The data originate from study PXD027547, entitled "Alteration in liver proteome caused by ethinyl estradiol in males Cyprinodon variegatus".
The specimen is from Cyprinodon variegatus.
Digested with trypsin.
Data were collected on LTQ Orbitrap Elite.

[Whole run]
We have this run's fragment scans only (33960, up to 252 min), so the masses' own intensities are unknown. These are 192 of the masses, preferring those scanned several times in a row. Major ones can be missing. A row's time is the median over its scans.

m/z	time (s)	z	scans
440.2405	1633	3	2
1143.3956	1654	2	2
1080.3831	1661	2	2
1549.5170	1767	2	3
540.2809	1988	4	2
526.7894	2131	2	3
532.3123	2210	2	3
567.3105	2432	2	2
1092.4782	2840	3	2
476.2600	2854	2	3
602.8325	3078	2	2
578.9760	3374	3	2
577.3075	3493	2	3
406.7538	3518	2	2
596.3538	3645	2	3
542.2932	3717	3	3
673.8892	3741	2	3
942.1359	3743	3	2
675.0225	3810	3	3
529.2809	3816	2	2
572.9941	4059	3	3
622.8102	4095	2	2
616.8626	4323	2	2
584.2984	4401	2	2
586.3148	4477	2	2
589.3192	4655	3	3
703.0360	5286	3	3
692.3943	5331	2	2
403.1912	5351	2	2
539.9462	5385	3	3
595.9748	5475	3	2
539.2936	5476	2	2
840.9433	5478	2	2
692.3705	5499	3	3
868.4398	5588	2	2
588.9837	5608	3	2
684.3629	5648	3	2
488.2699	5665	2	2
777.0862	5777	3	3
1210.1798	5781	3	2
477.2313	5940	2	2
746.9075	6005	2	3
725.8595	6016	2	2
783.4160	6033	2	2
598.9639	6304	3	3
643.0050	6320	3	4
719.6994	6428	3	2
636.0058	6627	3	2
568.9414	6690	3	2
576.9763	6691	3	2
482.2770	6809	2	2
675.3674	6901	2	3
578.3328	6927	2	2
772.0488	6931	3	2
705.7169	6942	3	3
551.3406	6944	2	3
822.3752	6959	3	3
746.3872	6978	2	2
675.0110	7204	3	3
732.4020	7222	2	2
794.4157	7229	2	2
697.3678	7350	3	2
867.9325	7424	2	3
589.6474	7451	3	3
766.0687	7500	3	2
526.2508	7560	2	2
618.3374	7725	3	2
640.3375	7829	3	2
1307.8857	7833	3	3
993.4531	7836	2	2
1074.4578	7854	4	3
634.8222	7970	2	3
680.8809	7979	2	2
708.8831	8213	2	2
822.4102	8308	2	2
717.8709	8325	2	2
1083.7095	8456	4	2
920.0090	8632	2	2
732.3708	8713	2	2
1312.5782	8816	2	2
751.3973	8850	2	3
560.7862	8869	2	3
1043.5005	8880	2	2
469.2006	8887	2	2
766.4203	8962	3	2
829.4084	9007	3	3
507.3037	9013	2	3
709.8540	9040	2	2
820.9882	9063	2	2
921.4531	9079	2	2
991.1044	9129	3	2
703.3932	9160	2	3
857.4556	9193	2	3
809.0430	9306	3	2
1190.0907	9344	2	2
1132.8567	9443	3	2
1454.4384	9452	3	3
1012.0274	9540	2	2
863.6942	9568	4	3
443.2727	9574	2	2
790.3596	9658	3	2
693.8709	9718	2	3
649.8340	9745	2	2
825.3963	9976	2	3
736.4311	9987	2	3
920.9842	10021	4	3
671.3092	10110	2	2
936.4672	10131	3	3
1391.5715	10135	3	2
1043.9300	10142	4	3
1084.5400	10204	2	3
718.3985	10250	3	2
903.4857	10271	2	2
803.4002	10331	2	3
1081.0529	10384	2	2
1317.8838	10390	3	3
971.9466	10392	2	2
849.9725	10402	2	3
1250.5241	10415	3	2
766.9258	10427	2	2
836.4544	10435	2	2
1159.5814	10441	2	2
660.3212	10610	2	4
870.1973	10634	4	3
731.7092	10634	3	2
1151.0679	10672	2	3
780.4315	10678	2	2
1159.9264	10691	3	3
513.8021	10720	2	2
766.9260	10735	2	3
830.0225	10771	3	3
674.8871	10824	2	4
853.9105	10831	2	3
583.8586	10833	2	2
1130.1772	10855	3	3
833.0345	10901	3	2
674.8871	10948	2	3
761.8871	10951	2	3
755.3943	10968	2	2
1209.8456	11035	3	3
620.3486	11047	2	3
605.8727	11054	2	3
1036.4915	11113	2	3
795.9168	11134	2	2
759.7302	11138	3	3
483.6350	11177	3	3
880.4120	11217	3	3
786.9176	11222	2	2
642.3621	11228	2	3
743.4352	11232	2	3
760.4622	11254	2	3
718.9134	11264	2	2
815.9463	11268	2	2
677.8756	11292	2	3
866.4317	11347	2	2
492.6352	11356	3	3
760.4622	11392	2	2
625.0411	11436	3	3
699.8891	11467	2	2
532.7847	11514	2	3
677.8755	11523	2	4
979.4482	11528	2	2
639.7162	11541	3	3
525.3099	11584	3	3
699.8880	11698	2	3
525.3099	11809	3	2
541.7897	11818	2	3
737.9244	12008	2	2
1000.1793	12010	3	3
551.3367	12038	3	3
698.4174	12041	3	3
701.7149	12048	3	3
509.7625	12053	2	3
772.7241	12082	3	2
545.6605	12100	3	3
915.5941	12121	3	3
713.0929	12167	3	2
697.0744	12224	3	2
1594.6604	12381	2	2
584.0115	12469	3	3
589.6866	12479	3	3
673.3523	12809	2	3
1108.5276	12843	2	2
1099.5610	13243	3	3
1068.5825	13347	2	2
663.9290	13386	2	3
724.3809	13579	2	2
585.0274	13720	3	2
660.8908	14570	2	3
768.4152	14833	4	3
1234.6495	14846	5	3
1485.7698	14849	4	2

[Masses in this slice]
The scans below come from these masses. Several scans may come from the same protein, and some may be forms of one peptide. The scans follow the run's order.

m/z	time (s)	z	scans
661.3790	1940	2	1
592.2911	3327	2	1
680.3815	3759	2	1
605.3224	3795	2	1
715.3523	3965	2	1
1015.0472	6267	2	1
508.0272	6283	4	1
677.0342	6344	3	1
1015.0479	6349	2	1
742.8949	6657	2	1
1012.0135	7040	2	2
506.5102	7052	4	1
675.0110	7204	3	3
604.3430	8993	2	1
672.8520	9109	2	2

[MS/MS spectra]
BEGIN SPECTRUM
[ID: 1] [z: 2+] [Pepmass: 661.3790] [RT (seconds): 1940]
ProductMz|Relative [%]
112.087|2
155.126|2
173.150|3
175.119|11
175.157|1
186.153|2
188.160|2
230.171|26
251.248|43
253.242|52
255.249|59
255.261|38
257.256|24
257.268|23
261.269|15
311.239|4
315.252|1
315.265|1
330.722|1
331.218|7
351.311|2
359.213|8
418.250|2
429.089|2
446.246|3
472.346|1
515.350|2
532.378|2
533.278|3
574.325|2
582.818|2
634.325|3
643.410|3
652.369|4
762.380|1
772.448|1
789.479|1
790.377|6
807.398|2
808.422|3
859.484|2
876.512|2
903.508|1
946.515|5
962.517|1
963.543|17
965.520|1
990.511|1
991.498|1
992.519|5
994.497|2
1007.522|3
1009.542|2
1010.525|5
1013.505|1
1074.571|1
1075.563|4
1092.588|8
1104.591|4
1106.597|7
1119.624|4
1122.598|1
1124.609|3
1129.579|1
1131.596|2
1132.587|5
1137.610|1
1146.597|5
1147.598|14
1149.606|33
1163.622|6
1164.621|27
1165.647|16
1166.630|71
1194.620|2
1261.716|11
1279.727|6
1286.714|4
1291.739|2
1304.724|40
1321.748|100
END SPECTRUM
Explained peaks: [(112.087, "immonium R-NH3"), (175.119, "y1"), (230.171, "intact tag"), (331.218, "a1"), (359.213, "b1"), (418.250, "a2"), (446.246, "b2"), (515.350, "y2-NH3"), (532.378, "y2"), (533.278, "b3"), (574.325, "b6++"), (643.410, "y3-NH3"), (652.369, "parent-H2O++"), (762.380, "a5"), (772.448, "y4-NH3"), (789.479, "y4"), (790.377, "b5"), (859.484, "y5-NH3"), (876.512, "y5"), (946.515, "y6-NH3"), (963.543, "y6"), (1321.748, "parent")]
First choice: [+229.1629]-ESSEQK[+229.1629]R
Assignment confidence: 90%
Close rivals: none in contention
From: Glutamate dehydrogenase (A0A3Q2DEG7)

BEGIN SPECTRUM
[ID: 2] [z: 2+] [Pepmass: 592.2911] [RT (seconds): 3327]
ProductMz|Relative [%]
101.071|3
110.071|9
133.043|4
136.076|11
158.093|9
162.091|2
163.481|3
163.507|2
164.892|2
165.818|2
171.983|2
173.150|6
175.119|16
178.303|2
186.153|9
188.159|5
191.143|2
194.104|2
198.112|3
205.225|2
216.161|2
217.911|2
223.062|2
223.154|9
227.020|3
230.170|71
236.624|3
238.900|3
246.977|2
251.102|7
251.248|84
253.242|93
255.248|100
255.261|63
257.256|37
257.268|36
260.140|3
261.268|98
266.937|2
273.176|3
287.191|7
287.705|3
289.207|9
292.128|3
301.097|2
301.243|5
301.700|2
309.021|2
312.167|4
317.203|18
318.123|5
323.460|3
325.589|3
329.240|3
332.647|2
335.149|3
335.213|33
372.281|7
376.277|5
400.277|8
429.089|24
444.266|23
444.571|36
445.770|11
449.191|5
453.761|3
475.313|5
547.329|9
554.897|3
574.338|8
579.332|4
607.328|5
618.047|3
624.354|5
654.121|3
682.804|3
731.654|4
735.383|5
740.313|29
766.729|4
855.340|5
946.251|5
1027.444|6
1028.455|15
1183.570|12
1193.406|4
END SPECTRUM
Explained peaks: [(101.071, "immonium Q"), (133.043, "immonium C(cam)"), (136.076, "immonium Y"), (158.093, "y1-NH3"), (175.119, "y1"), (230.170, "intact tag"), (301.243, "a1"), (318.123, "y2-NH3"), (329.240, "b1"), (335.149, "y2"), (444.266, "b2"), (449.191, "y3"), (579.332, "a3"), (607.328, "b3"), (735.383, "b4"), (740.313, "y5"), (855.340, "y6"), (1183.570, "parent")]
First choice: [+229.1629]-VDYQNC[+57.0215]R
Assignment confidence: 90%
Close rivals: none in contention
From: Synaptic plasticity regulator PANTS (A0A3Q2D9H8)

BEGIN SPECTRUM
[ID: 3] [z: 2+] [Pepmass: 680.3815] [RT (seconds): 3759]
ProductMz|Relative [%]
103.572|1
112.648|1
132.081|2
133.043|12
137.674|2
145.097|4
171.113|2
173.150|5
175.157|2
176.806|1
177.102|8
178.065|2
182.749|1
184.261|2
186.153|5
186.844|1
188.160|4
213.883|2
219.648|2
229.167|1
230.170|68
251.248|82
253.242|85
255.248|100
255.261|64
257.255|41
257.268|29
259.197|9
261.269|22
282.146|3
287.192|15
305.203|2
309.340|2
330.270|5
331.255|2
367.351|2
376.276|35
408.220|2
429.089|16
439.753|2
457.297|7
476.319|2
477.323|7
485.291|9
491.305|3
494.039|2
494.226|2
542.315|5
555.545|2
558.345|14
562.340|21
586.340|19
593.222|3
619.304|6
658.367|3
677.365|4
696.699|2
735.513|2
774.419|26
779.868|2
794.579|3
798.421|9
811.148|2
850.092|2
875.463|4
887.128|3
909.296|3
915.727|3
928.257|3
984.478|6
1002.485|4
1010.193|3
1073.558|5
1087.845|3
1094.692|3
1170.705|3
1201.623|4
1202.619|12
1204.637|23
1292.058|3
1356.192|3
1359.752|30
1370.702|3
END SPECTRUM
Explained peaks: [(230.170, "intact tag"), (259.197, "a1"), (287.192, "b1"), (376.276, "y1"), (457.297, "a3"), (485.291, "b3"), (491.305, "y2"), (558.345, "a4"), (562.340, "y3"), (586.340, "b4"), (677.365, "y4"), (774.419, "y5"), (798.421, "b6"), (875.463, "y6"), (984.478, "b8"), (1073.558, "y8"), (1359.752, "parent")]
First choice: [+229.1629]-GPTTPDADK[+229.1629]
Assignment confidence: 99%
Close rivals: none in contention
From: Glutamate dehydrogenase (A0A3Q2DEG7)

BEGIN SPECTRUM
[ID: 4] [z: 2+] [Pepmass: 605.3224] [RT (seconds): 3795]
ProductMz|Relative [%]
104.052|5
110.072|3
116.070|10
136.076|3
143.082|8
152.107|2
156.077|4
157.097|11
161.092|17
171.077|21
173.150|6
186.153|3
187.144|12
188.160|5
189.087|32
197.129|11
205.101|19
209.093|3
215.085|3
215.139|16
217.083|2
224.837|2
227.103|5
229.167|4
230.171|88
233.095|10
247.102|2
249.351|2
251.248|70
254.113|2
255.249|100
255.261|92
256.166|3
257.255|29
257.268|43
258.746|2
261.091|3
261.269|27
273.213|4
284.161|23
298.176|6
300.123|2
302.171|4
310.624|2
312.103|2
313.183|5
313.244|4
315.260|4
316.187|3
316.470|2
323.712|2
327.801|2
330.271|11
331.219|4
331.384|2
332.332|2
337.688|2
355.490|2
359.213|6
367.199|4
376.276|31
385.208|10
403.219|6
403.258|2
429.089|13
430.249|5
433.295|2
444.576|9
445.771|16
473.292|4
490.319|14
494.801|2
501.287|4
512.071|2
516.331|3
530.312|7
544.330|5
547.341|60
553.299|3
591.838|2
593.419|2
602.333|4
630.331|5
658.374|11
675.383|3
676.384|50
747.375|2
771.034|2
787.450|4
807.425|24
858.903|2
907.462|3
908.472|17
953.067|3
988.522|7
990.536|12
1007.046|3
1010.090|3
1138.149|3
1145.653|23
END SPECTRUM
Explained peaks: [(104.052, "immonium M"), (161.092, "a2"), (171.077, "b2-H2O"), (189.087, "b2"), (230.171, "intact tag"), (284.161, "b3-H2O"), (298.176, "internal-TLT-H2O"), (302.171, "b3"), (316.187, "internal-TLT"), (376.276, "y1"), (385.208, "b4-H2O"), (403.219, "b4"), (473.292, "y2-NH3"), (490.319, "y2"), (530.312, "y3-NH3"), (547.341, "y3"), (658.374, "y4-H2O"), (676.384, "y4"), (807.425, "y5"), (908.472, "y6")]
First choice: STLTMEGNK[+229.1629]
Assignment confidence: 99%
Close rivals: none in contention
From: Cellular retinoic acid-binding protein 1 (A0A3Q2DP56)

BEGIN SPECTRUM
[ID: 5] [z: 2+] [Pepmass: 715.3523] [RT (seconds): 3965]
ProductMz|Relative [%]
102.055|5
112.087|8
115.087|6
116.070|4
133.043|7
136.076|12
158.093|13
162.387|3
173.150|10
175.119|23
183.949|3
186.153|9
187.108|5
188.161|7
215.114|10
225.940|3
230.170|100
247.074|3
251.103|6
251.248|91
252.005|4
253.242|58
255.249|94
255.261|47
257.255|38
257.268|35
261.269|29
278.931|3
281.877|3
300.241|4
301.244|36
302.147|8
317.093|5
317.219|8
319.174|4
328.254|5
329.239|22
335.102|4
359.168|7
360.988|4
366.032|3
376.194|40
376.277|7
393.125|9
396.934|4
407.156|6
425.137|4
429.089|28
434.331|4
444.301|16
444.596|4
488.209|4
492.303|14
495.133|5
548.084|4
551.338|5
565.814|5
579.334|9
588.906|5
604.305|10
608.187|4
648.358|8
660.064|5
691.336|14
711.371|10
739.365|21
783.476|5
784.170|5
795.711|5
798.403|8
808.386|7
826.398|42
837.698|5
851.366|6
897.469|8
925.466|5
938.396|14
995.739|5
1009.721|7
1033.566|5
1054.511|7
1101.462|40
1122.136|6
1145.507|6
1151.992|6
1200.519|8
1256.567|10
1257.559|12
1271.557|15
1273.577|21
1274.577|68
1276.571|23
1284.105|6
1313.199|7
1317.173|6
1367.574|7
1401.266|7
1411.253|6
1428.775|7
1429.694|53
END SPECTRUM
Explained peaks: [(102.055, "immonium E"), (112.087, "immonium R-NH3"), (133.043, "immonium C(cam)"), (136.076, "immonium Y"), (158.093, "y1-NH3"), (175.119, "y1"), (215.114, "y2-NH3"), (230.170, "intact tag"), (301.244, "a1"), (302.147, "y3-NH3"), (317.093, "internal-SC[+57.0215]S-H2O"), (319.174, "y3"), (329.239, "b1"), (335.102, "internal-SC[+57.0215]S"), (359.168, "y4-NH3"), (376.194, "y4"), (488.209, "y5-NH3"), (492.303, "b2"), (551.338, "a3"), (579.334, "b3"), (604.305, "y6"), (691.336, "y7"), (711.371, "a4"), (739.365, "b4"), (798.403, "a5"), (808.386, "b5-H2O"), (826.398, "b5"), (851.366, "y8"), (897.469, "a6"), (925.466, "b6"), (938.396, "y9"), (1054.511, "b7"), (1101.462, "y10"), (1429.694, "parent")]
First choice: [+229.1629]-VYSC[+57.0215]SVEGSGR
Assignment confidence: 99%
Close rivals: none in contention
From: ATP-dependent (S)-NAD(P)H-hydrate dehydratase (A0A3Q2D6V7)

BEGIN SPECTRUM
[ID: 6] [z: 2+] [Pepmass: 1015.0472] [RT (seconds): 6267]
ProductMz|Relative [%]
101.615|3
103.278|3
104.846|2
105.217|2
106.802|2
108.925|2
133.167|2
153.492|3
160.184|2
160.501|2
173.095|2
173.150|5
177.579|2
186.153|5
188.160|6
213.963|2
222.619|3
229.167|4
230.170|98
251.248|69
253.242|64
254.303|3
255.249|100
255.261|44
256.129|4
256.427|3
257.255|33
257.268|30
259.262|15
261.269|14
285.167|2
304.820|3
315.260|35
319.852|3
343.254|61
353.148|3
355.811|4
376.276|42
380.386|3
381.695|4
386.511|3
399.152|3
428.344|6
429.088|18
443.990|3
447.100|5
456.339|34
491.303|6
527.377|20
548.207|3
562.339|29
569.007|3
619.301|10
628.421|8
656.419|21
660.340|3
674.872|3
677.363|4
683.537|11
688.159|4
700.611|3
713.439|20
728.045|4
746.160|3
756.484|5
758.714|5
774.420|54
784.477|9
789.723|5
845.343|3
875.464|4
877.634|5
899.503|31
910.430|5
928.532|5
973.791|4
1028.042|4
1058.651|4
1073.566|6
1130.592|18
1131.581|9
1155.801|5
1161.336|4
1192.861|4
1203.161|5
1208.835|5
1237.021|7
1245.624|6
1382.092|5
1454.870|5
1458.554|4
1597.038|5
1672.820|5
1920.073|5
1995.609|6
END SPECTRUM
Relative to scan 3, this peptide measures about 669.33 Da heavier. The peaks in common include scan 3's y1, y2, y3, y4, y5, y6 and y8.
Explained peaks: [(230.170, "intact tag"), (256.129, "internal-GPT"), (315.260, "a1"), (343.254, "b1"), (376.276, "y1"), (399.152, "internal-PDAD"), (428.344, "a2"), (456.339, "b2"), (491.303, "y2"), (527.377, "b3"), (562.339, "y3"), (628.421, "a4"), (656.419, "b4"), (660.340, "y4-NH3"), (677.363, "y4"), (713.439, "b5"), (756.484, "a6"), (774.420, "y5"), (784.477, "b6"), (875.464, "y6"), (899.503, "b7"), (1073.566, "y8"), (1130.592, "y9"), (1245.624, "y10")]
First choice: [+229.1629]-IIAEGAN[+0.9840]GPTTPDADK[+229.1629]
Assignment confidence: 90%
Close rivals: none in contention
From: Glutamate dehydrogenase (A0A3Q2DEG7)

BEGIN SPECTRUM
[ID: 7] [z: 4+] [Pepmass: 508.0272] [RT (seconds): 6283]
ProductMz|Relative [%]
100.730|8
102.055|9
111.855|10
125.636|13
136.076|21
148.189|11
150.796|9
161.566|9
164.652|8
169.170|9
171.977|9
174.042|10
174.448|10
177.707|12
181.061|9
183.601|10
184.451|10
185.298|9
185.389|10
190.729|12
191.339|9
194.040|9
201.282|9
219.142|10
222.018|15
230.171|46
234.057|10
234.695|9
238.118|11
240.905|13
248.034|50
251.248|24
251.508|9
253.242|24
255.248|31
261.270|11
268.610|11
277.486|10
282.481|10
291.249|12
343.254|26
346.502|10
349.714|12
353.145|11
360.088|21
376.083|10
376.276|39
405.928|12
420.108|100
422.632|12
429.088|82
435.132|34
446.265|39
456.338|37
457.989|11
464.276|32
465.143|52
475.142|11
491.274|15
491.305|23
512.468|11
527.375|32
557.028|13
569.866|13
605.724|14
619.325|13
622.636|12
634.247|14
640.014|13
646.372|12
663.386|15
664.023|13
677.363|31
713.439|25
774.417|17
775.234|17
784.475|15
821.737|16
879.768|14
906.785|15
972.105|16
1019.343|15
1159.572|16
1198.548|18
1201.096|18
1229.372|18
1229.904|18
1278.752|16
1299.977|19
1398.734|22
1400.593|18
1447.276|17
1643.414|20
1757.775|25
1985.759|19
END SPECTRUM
Same neutral mass as scan 6, in a different charge state and at about the same time. The peaks in common include scan 6's b2, b3, b5, b6, y1, y2, y4 and y5.
Explained peaks: [(102.055, "immonium E"), (230.171, "intact tag"), (343.254, "b1"), (376.276, "y1"), (456.338, "b2"), (491.305, "y2"), (527.375, "b3"), (677.363, "y4"), (713.439, "b5"), (774.417, "y5"), (784.475, "b6")]
First choice: [+229.1629]-IIAEGAN[+0.9840]GPTTPDADK[+229.1629]
Assignment confidence: 90%
Close rivals: none in contention
From: Glutamate dehydrogenase (A0A3Q2DEG7)

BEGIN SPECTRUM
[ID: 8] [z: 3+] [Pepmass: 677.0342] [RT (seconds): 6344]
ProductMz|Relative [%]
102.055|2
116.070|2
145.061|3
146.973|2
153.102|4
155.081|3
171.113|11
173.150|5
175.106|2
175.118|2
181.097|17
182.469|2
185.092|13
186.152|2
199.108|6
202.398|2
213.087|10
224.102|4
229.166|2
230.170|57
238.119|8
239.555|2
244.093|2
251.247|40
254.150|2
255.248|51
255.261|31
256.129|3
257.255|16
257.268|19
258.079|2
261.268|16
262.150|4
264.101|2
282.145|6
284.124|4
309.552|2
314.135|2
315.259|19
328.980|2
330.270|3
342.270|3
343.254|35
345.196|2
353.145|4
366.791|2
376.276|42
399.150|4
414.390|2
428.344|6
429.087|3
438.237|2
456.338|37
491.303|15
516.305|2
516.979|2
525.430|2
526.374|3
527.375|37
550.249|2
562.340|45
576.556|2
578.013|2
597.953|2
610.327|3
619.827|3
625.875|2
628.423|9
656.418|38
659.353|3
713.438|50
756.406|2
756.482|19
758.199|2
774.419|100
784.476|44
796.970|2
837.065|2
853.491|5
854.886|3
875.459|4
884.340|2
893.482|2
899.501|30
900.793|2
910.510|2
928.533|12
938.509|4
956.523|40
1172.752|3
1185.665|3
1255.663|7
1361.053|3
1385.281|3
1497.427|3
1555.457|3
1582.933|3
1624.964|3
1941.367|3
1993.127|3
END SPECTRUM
The same neutral mass as scan 6, at another charge. The peaks in common include that scan's b5, b6, b7, y1, y2, y3, y5 and y6.
Explained peaks: [(102.055, "immonium E"), (155.081, "internal-GP"), (171.113, "internal-PT-CO"), (181.097, "internal-PT-H2O"), (185.092, "internal-PD-CO"), (199.108, "internal-PT"), (213.087, "internal-PD"), (230.170, "intact tag"), (238.119, "internal-GPT-H2O"), (244.093, "internal-GAN[+0.9840]"), (256.129, "internal-GPT"), (284.124, "internal-PDA"), (314.135, "internal-TPD"), (315.259, "a1"), (343.254, "b1"), (376.276, "y1"), (399.150, "internal-PDAD"), (428.344, "a2"), (438.237, "y6++"), (456.338, "b2"), (491.303, "y2"), (527.375, "b3"), (562.340, "y3"), (628.423, "a4"), (656.418, "b4"), (659.353, "y4-H2O"), (713.438, "b5"), (756.406, "y5-H2O"), (756.482, "a6"), (774.419, "y5"), (784.476, "b6"), (875.459, "y6"), (899.501, "b7"), (928.533, "a8"), (938.509, "b8-H2O"), (956.523, "b8"), (1255.663, "b11")]
First choice: [+229.1629]-IIAEGAN[+0.9840]GPTTPDADK[+229.1629]
Assignment confidence: 99%
Close rivals: none in contention
From: Glutamate dehydrogenase (A0A3Q2DEG7)

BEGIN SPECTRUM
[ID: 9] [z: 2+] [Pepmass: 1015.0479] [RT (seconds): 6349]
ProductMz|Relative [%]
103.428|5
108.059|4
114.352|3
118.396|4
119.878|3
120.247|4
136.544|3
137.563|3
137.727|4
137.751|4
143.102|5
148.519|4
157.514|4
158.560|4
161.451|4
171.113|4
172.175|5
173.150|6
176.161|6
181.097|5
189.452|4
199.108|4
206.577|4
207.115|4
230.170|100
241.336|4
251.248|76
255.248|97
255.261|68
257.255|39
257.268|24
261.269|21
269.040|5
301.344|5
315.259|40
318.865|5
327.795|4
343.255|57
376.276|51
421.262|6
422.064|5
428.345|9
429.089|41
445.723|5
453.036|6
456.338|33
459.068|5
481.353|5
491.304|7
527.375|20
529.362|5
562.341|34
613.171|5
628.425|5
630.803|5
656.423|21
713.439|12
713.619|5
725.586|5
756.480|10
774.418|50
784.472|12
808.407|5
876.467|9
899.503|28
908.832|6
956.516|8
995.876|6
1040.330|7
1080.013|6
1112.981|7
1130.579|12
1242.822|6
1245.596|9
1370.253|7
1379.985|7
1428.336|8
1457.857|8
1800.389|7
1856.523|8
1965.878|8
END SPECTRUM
The same neutral mass as scan 8, in a different charge state and at about the same time. The peaks in common include scan 8's b5, b6, b7, b8, y1, y2, y3 and y5.
Explained peaks: [(230.170, "intact tag"), (315.259, "a1"), (343.255, "b1"), (376.276, "y1"), (428.345, "a2"), (456.338, "b2"), (491.304, "y2"), (527.375, "b3"), (562.341, "y3"), (628.425, "a4"), (656.423, "b4"), (713.439, "b5"), (756.480, "a6"), (774.418, "y5"), (784.472, "b6"), (899.503, "b7"), (956.516, "b8"), (1130.579, "y9"), (1245.596, "y10")]
First choice: [+229.1629]-IIAEGAN[+0.9840]GPTTPDADK[+229.1629]
Assignment confidence: 99%
Close rivals: none in contention
From: Glutamate dehydrogenase (A0A3Q2DEG7)

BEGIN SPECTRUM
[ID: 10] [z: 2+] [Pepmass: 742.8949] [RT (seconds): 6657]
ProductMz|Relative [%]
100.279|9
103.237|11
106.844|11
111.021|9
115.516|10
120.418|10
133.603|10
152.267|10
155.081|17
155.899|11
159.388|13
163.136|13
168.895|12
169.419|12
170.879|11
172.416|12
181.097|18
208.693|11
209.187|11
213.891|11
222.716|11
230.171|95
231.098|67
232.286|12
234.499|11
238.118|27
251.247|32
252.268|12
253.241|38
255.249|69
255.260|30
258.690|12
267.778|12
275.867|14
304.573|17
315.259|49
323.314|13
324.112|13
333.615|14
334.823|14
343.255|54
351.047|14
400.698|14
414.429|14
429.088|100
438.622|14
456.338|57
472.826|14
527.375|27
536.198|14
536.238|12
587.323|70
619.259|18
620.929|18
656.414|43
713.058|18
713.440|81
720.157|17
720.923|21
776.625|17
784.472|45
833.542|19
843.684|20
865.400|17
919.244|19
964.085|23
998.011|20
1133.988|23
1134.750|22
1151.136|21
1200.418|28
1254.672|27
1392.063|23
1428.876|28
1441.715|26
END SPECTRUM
Against scan 7, the neutral mass is about 544.30 Da lighter. The peaks in common include that scan's b1, b2, b3, b5 and b6.
Explained peaks: [(230.171, "intact tag"), (231.098, "y2"), (315.259, "a1"), (343.255, "b1"), (456.338, "b2"), (527.375, "b3"), (656.414, "b4"), (713.440, "b5"), (784.472, "b6"), (1254.672, "b11")]
First choice: [+229.1629]-IIAEGANGPTTPD
Assignment confidence: 99%
Close rivals: none in contention
From: Glutamate dehydrogenase (A0A3Q2DEG7)

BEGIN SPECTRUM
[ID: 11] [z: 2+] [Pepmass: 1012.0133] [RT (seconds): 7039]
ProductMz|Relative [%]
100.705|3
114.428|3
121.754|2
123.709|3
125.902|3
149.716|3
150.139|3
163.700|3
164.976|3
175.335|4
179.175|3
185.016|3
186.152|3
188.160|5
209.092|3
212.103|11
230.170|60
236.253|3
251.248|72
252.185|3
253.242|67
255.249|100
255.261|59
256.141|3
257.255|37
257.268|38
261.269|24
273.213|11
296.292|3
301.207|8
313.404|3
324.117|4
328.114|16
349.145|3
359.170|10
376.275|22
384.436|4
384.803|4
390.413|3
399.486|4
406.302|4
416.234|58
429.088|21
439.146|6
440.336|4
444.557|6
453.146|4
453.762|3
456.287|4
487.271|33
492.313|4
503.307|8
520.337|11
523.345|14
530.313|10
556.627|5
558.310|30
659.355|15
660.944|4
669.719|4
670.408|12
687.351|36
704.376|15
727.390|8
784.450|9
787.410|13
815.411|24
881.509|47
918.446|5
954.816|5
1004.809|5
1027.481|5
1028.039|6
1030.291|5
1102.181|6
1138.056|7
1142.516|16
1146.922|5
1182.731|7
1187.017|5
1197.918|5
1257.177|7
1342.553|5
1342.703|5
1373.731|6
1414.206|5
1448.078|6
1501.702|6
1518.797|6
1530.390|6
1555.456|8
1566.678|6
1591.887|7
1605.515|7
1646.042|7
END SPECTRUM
Explained peaks: [(230.170, "intact tag"), (273.213, "a1"), (301.207, "b1"), (328.114, "internal-PDD"), (359.170, "internal-PNF"), (376.275, "y1"), (416.234, "b2"), (487.271, "b3"), (523.345, "y2"), (530.313, "a4"), (558.310, "b4"), (659.355, "a5"), (670.408, "y3"), (687.351, "b5"), (784.450, "y4"), (787.410, "a6"), (815.411, "b6"), (881.509, "y5"), (1027.481, "b8"), (1142.516, "b9")]
First choice: [+229.1629]-ADAAEQPDDPNFFK[+229.1629]
Assignment confidence: 99%
Close rivals: none in contention
From: Glutamate dehydrogenase (A0A3Q2DEG7)

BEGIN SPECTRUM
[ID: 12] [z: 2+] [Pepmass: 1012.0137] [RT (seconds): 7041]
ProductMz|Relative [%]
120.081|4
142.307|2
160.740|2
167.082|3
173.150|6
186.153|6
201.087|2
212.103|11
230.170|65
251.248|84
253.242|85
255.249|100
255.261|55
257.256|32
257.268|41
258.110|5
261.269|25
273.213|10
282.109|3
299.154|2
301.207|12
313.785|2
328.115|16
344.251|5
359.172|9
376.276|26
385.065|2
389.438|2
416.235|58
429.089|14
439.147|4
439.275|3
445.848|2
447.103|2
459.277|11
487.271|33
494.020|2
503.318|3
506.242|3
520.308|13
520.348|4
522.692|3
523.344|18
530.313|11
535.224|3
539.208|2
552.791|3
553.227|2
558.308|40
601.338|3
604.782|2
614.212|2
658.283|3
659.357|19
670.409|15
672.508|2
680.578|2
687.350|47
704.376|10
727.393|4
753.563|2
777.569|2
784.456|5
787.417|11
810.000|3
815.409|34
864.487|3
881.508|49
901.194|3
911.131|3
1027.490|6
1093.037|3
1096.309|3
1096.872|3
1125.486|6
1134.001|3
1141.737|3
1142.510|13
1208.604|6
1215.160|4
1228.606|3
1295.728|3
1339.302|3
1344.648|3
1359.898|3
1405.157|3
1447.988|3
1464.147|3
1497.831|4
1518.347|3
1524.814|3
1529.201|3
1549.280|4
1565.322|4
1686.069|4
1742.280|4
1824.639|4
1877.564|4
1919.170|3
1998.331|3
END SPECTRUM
The same precursor as scan 11 and at about the same time. The peaks in common include that scan's b6, b8, b9, y1, y2, y3, y4 and y5.
Explained peaks: [(120.081, "immonium F"), (230.170, "intact tag"), (258.110, "internal-DAA"), (273.213, "a1"), (301.207, "b1"), (328.115, "internal-PDD"), (359.172, "internal-PNF"), (376.276, "y1"), (416.235, "b2"), (459.277, "a3"), (487.271, "b3"), (506.242, "internal-PNFF"), (523.344, "y2"), (530.313, "a4"), (539.208, "internal-PDDPN"), (558.308, "b4"), (659.357, "a5"), (670.409, "y3"), (687.350, "b5"), (784.456, "y4"), (787.417, "a6"), (815.409, "b6"), (864.487, "y5-NH3"), (881.508, "y5"), (1027.490, "b8"), (1125.486, "b9-NH3"), (1142.510, "b9"), (1208.604, "y8")]
First choice: [+229.1629]-ADAAEQPDDPNFFK[+229.1629]
Assignment confidence: 99%
Close rivals: none in contention
From: Glutamate dehydrogenase (A0A3Q2DEG7)

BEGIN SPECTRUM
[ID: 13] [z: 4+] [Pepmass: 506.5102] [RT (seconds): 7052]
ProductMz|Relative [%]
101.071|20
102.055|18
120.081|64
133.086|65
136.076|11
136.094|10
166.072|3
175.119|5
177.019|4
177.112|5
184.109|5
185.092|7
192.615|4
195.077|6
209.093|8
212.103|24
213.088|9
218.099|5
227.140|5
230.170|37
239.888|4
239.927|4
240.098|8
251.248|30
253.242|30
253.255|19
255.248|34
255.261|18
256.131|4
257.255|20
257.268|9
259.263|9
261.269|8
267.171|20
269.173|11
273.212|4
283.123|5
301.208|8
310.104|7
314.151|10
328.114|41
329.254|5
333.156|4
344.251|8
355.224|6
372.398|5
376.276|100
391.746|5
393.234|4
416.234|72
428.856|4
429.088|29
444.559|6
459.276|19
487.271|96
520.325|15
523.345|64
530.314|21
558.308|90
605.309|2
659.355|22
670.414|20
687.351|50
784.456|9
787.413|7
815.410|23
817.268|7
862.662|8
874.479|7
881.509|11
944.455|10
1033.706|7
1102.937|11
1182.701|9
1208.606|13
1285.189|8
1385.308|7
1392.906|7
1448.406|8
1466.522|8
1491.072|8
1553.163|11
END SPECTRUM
The same neutral mass as scan 11, at another charge and at about the same time. The peaks in common include that scan's b4, b5, b6, y1, y2, y3, y4 and y5.
Explained peaks: [(101.071, "immonium Q"), (102.055, "immonium E"), (120.081, "immonium F"), (184.109, "internal-PN-CO"), (185.092, "internal-PD-CO"), (212.103, "internal-PN"), (213.088, "internal-PD"), (230.170, "intact tag"), (273.212, "a1"), (301.208, "b1"), (328.114, "internal-PDD"), (376.276, "y1"), (416.234, "b2"), (459.276, "a3"), (487.271, "b3"), (523.345, "y2"), (530.314, "a4"), (558.308, "b4"), (659.355, "a5"), (670.414, "y3"), (687.351, "b5"), (784.456, "y4"), (787.413, "a6"), (815.410, "b6"), (881.509, "y5"), (1208.606, "y8")]
First choice: [+229.1629]-ADAAEQPDDPNFFK[+229.1629]
Assignment confidence: 99%
Close rivals: none in contention
From: Glutamate dehydrogenase (A0A3Q2DEG7)

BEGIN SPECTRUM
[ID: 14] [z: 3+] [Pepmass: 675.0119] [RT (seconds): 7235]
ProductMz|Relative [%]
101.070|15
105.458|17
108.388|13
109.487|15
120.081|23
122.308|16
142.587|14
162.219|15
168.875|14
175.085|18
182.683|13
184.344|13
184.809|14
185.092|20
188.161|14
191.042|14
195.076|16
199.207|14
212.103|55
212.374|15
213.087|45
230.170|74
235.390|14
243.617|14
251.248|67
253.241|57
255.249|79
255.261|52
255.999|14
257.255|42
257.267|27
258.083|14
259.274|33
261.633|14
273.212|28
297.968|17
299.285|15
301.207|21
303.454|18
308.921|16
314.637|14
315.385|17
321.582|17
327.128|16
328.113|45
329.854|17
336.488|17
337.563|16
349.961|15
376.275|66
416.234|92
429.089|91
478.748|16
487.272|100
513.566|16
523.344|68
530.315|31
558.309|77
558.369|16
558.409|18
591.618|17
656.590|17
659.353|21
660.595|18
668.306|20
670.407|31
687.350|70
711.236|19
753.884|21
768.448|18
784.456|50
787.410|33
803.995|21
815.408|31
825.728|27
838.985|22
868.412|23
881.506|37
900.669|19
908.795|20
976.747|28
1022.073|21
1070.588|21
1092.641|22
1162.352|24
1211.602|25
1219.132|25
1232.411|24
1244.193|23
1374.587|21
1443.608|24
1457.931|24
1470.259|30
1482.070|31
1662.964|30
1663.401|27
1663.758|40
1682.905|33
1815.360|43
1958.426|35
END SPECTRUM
Same neutral mass as scan 12, in a different charge state, but 3 min later. Shared peaks include scan 12's b4, b5, b6, y1, y2, y3, y4 and y5.
Explained peaks: [(101.070, "immonium Q"), (120.081, "immonium F"), (230.170, "intact tag"), (273.212, "a1"), (301.207, "b1"), (327.128, "internal-DPN"), (328.113, "internal-PDD"), (376.275, "y1"), (416.234, "b2"), (487.272, "b3"), (523.344, "y2"), (530.315, "a4"), (558.309, "b4"), (659.353, "a5"), (670.407, "y3"), (687.350, "b5"), (784.456, "y4"), (787.410, "a6"), (815.408, "b6"), (881.506, "y5")]
First choice: [+229.1629]-ADAAEQPDDPNFFK[+229.1629]
Assignment confidence: 99%
Close rivals: none in contention
From: Glutamate dehydrogenase (A0A3Q2DEG7)

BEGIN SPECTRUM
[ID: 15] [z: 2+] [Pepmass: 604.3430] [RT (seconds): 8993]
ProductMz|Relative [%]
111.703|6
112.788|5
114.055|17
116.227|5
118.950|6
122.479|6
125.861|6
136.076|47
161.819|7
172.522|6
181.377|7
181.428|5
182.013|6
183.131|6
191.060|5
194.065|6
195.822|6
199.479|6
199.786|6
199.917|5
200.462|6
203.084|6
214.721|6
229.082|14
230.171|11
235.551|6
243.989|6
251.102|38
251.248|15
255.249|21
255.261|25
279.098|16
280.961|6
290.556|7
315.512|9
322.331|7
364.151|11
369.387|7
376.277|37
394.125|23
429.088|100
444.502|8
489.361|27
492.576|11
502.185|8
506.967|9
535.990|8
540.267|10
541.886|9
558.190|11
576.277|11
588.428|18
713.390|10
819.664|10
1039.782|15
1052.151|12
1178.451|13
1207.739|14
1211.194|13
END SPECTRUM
Explained peaks: [(114.055, "b1"), (136.076, "immonium Y"), (229.082, "b2"), (230.171, "intact tag"), (364.151, "a3"), (376.277, "y1"), (394.125, "internal-DYD"), (489.361, "y2"), (588.428, "y3")]
First choice: [+42.0106]-ADYDLVLK[+229.1629]
Assignment confidence: 65%
Close rivals: none in contention
From: Myoglobin (A0A3Q2CVL6), if the peptide is right

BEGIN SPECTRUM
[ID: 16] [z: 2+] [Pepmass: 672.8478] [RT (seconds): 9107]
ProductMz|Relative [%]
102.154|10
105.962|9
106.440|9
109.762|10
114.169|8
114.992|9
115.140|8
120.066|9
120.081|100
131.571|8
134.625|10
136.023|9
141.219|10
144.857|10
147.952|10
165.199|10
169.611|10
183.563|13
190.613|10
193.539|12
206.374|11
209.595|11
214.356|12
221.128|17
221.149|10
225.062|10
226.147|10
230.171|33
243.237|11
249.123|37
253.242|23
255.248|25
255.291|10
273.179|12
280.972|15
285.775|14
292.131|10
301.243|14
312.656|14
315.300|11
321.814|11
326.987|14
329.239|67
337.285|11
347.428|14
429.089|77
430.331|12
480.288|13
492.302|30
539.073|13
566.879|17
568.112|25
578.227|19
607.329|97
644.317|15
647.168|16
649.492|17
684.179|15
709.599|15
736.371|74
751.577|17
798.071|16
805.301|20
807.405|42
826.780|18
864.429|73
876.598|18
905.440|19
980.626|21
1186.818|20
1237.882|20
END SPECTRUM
Explained peaks: [(120.066, "y1"), (120.081, "immonium F"), (230.171, "intact tag"), (249.123, "y2-H2O"), (301.243, "a1"), (329.239, "b1"), (492.302, "b2"), (607.329, "b3"), (736.371, "b4"), (807.405, "b5"), (864.429, "b6")]
First choice: [+229.1629]-VYN[+0.9840]EAGLTFT
Assignment confidence: 99%
Close rivals: none in contention
From: Glutamate dehydrogenase (A0A3Q2DEG7)

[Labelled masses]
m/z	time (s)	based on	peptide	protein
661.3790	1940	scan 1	[+229.1629]-ESSEQK[+229.1629]R	Glutamate dehydrogenase (A0A3Q2DEG7)
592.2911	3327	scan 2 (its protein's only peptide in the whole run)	[+229.1629]-VDYQNC[+57.0215]R	Synaptic plasticity regulator PANTS (A0A3Q2D9H8) (rests on one peptide)
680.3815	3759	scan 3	[+229.1629]-GPTTPDADK[+229.1629]	Glutamate dehydrogenase (A0A3Q2DEG7)
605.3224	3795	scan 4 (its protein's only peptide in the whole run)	STLTMEGNK[+229.1629]	Cellular retinoic acid-binding protein 1 (A0A3Q2DP56) (rests on one peptide)
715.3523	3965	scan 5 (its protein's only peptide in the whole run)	[+229.1629]-VYSC[+57.0215]SVEGSGR	ATP-dependent (S)-NAD(P)H-hydrate dehydratase (A0A3Q2D6V7) (rests on one peptide)
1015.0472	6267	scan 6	[+229.1629]-IIAEGAN[+0.9840]GPTTPDADK[+229.1629]	Glutamate dehydrogenase (A0A3Q2DEG7)
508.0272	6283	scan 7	[+229.1629]-IIAEGAN[+0.9840]GPTTPDADK[+229.1629]	Glutamate dehydrogenase (A0A3Q2DEG7)
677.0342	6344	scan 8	[+229.1629]-IIAEGAN[+0.9840]GPTTPDADK[+229.1629]	Glutamate dehydrogenase (A0A3Q2DEG7)
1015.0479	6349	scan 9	[+229.1629]-IIAEGAN[+0.9840]GPTTPDADK[+229.1629]	Glutamate dehydrogenase (A0A3Q2DEG7)
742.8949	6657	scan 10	[+229.1629]-IIAEGANGPTTPD	Glutamate dehydrogenase (A0A3Q2DEG7)
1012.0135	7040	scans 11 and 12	[+229.1629]-ADAAEQPDDPNFFK[+229.1629]	Glutamate dehydrogenase (A0A3Q2DEG7)
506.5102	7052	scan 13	[+229.1629]-ADAAEQPDDPNFFK[+229.1629]	Glutamate dehydrogenase (A0A3Q2DEG7)
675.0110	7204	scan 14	[+229.1629]-ADAAEQPDDPNFFK[+229.1629]	Glutamate dehydrogenase (A0A3Q2DEG7)
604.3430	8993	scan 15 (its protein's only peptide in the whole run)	[+42.0106]-ADYDLVLK[+229.1629] (uncertain)	Myoglobin (A0A3Q2CVL6), if the peptide is right (rests on one peptide)
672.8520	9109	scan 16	[+229.1629]-VYN[+0.9840]EAGLTFT	Glutamate dehydrogenase (A0A3Q2DEG7)

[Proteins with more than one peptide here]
- Scans 1, 3, 6, 7, 8, 9, 10, 11, 12, 13, 14 and 16: 6 peptides of Glutamate dehydrogenase (A0A3Q2DEG7). These scans cover residues 39-52, 77-83, 353-368 and 502-511 of its 511 residues.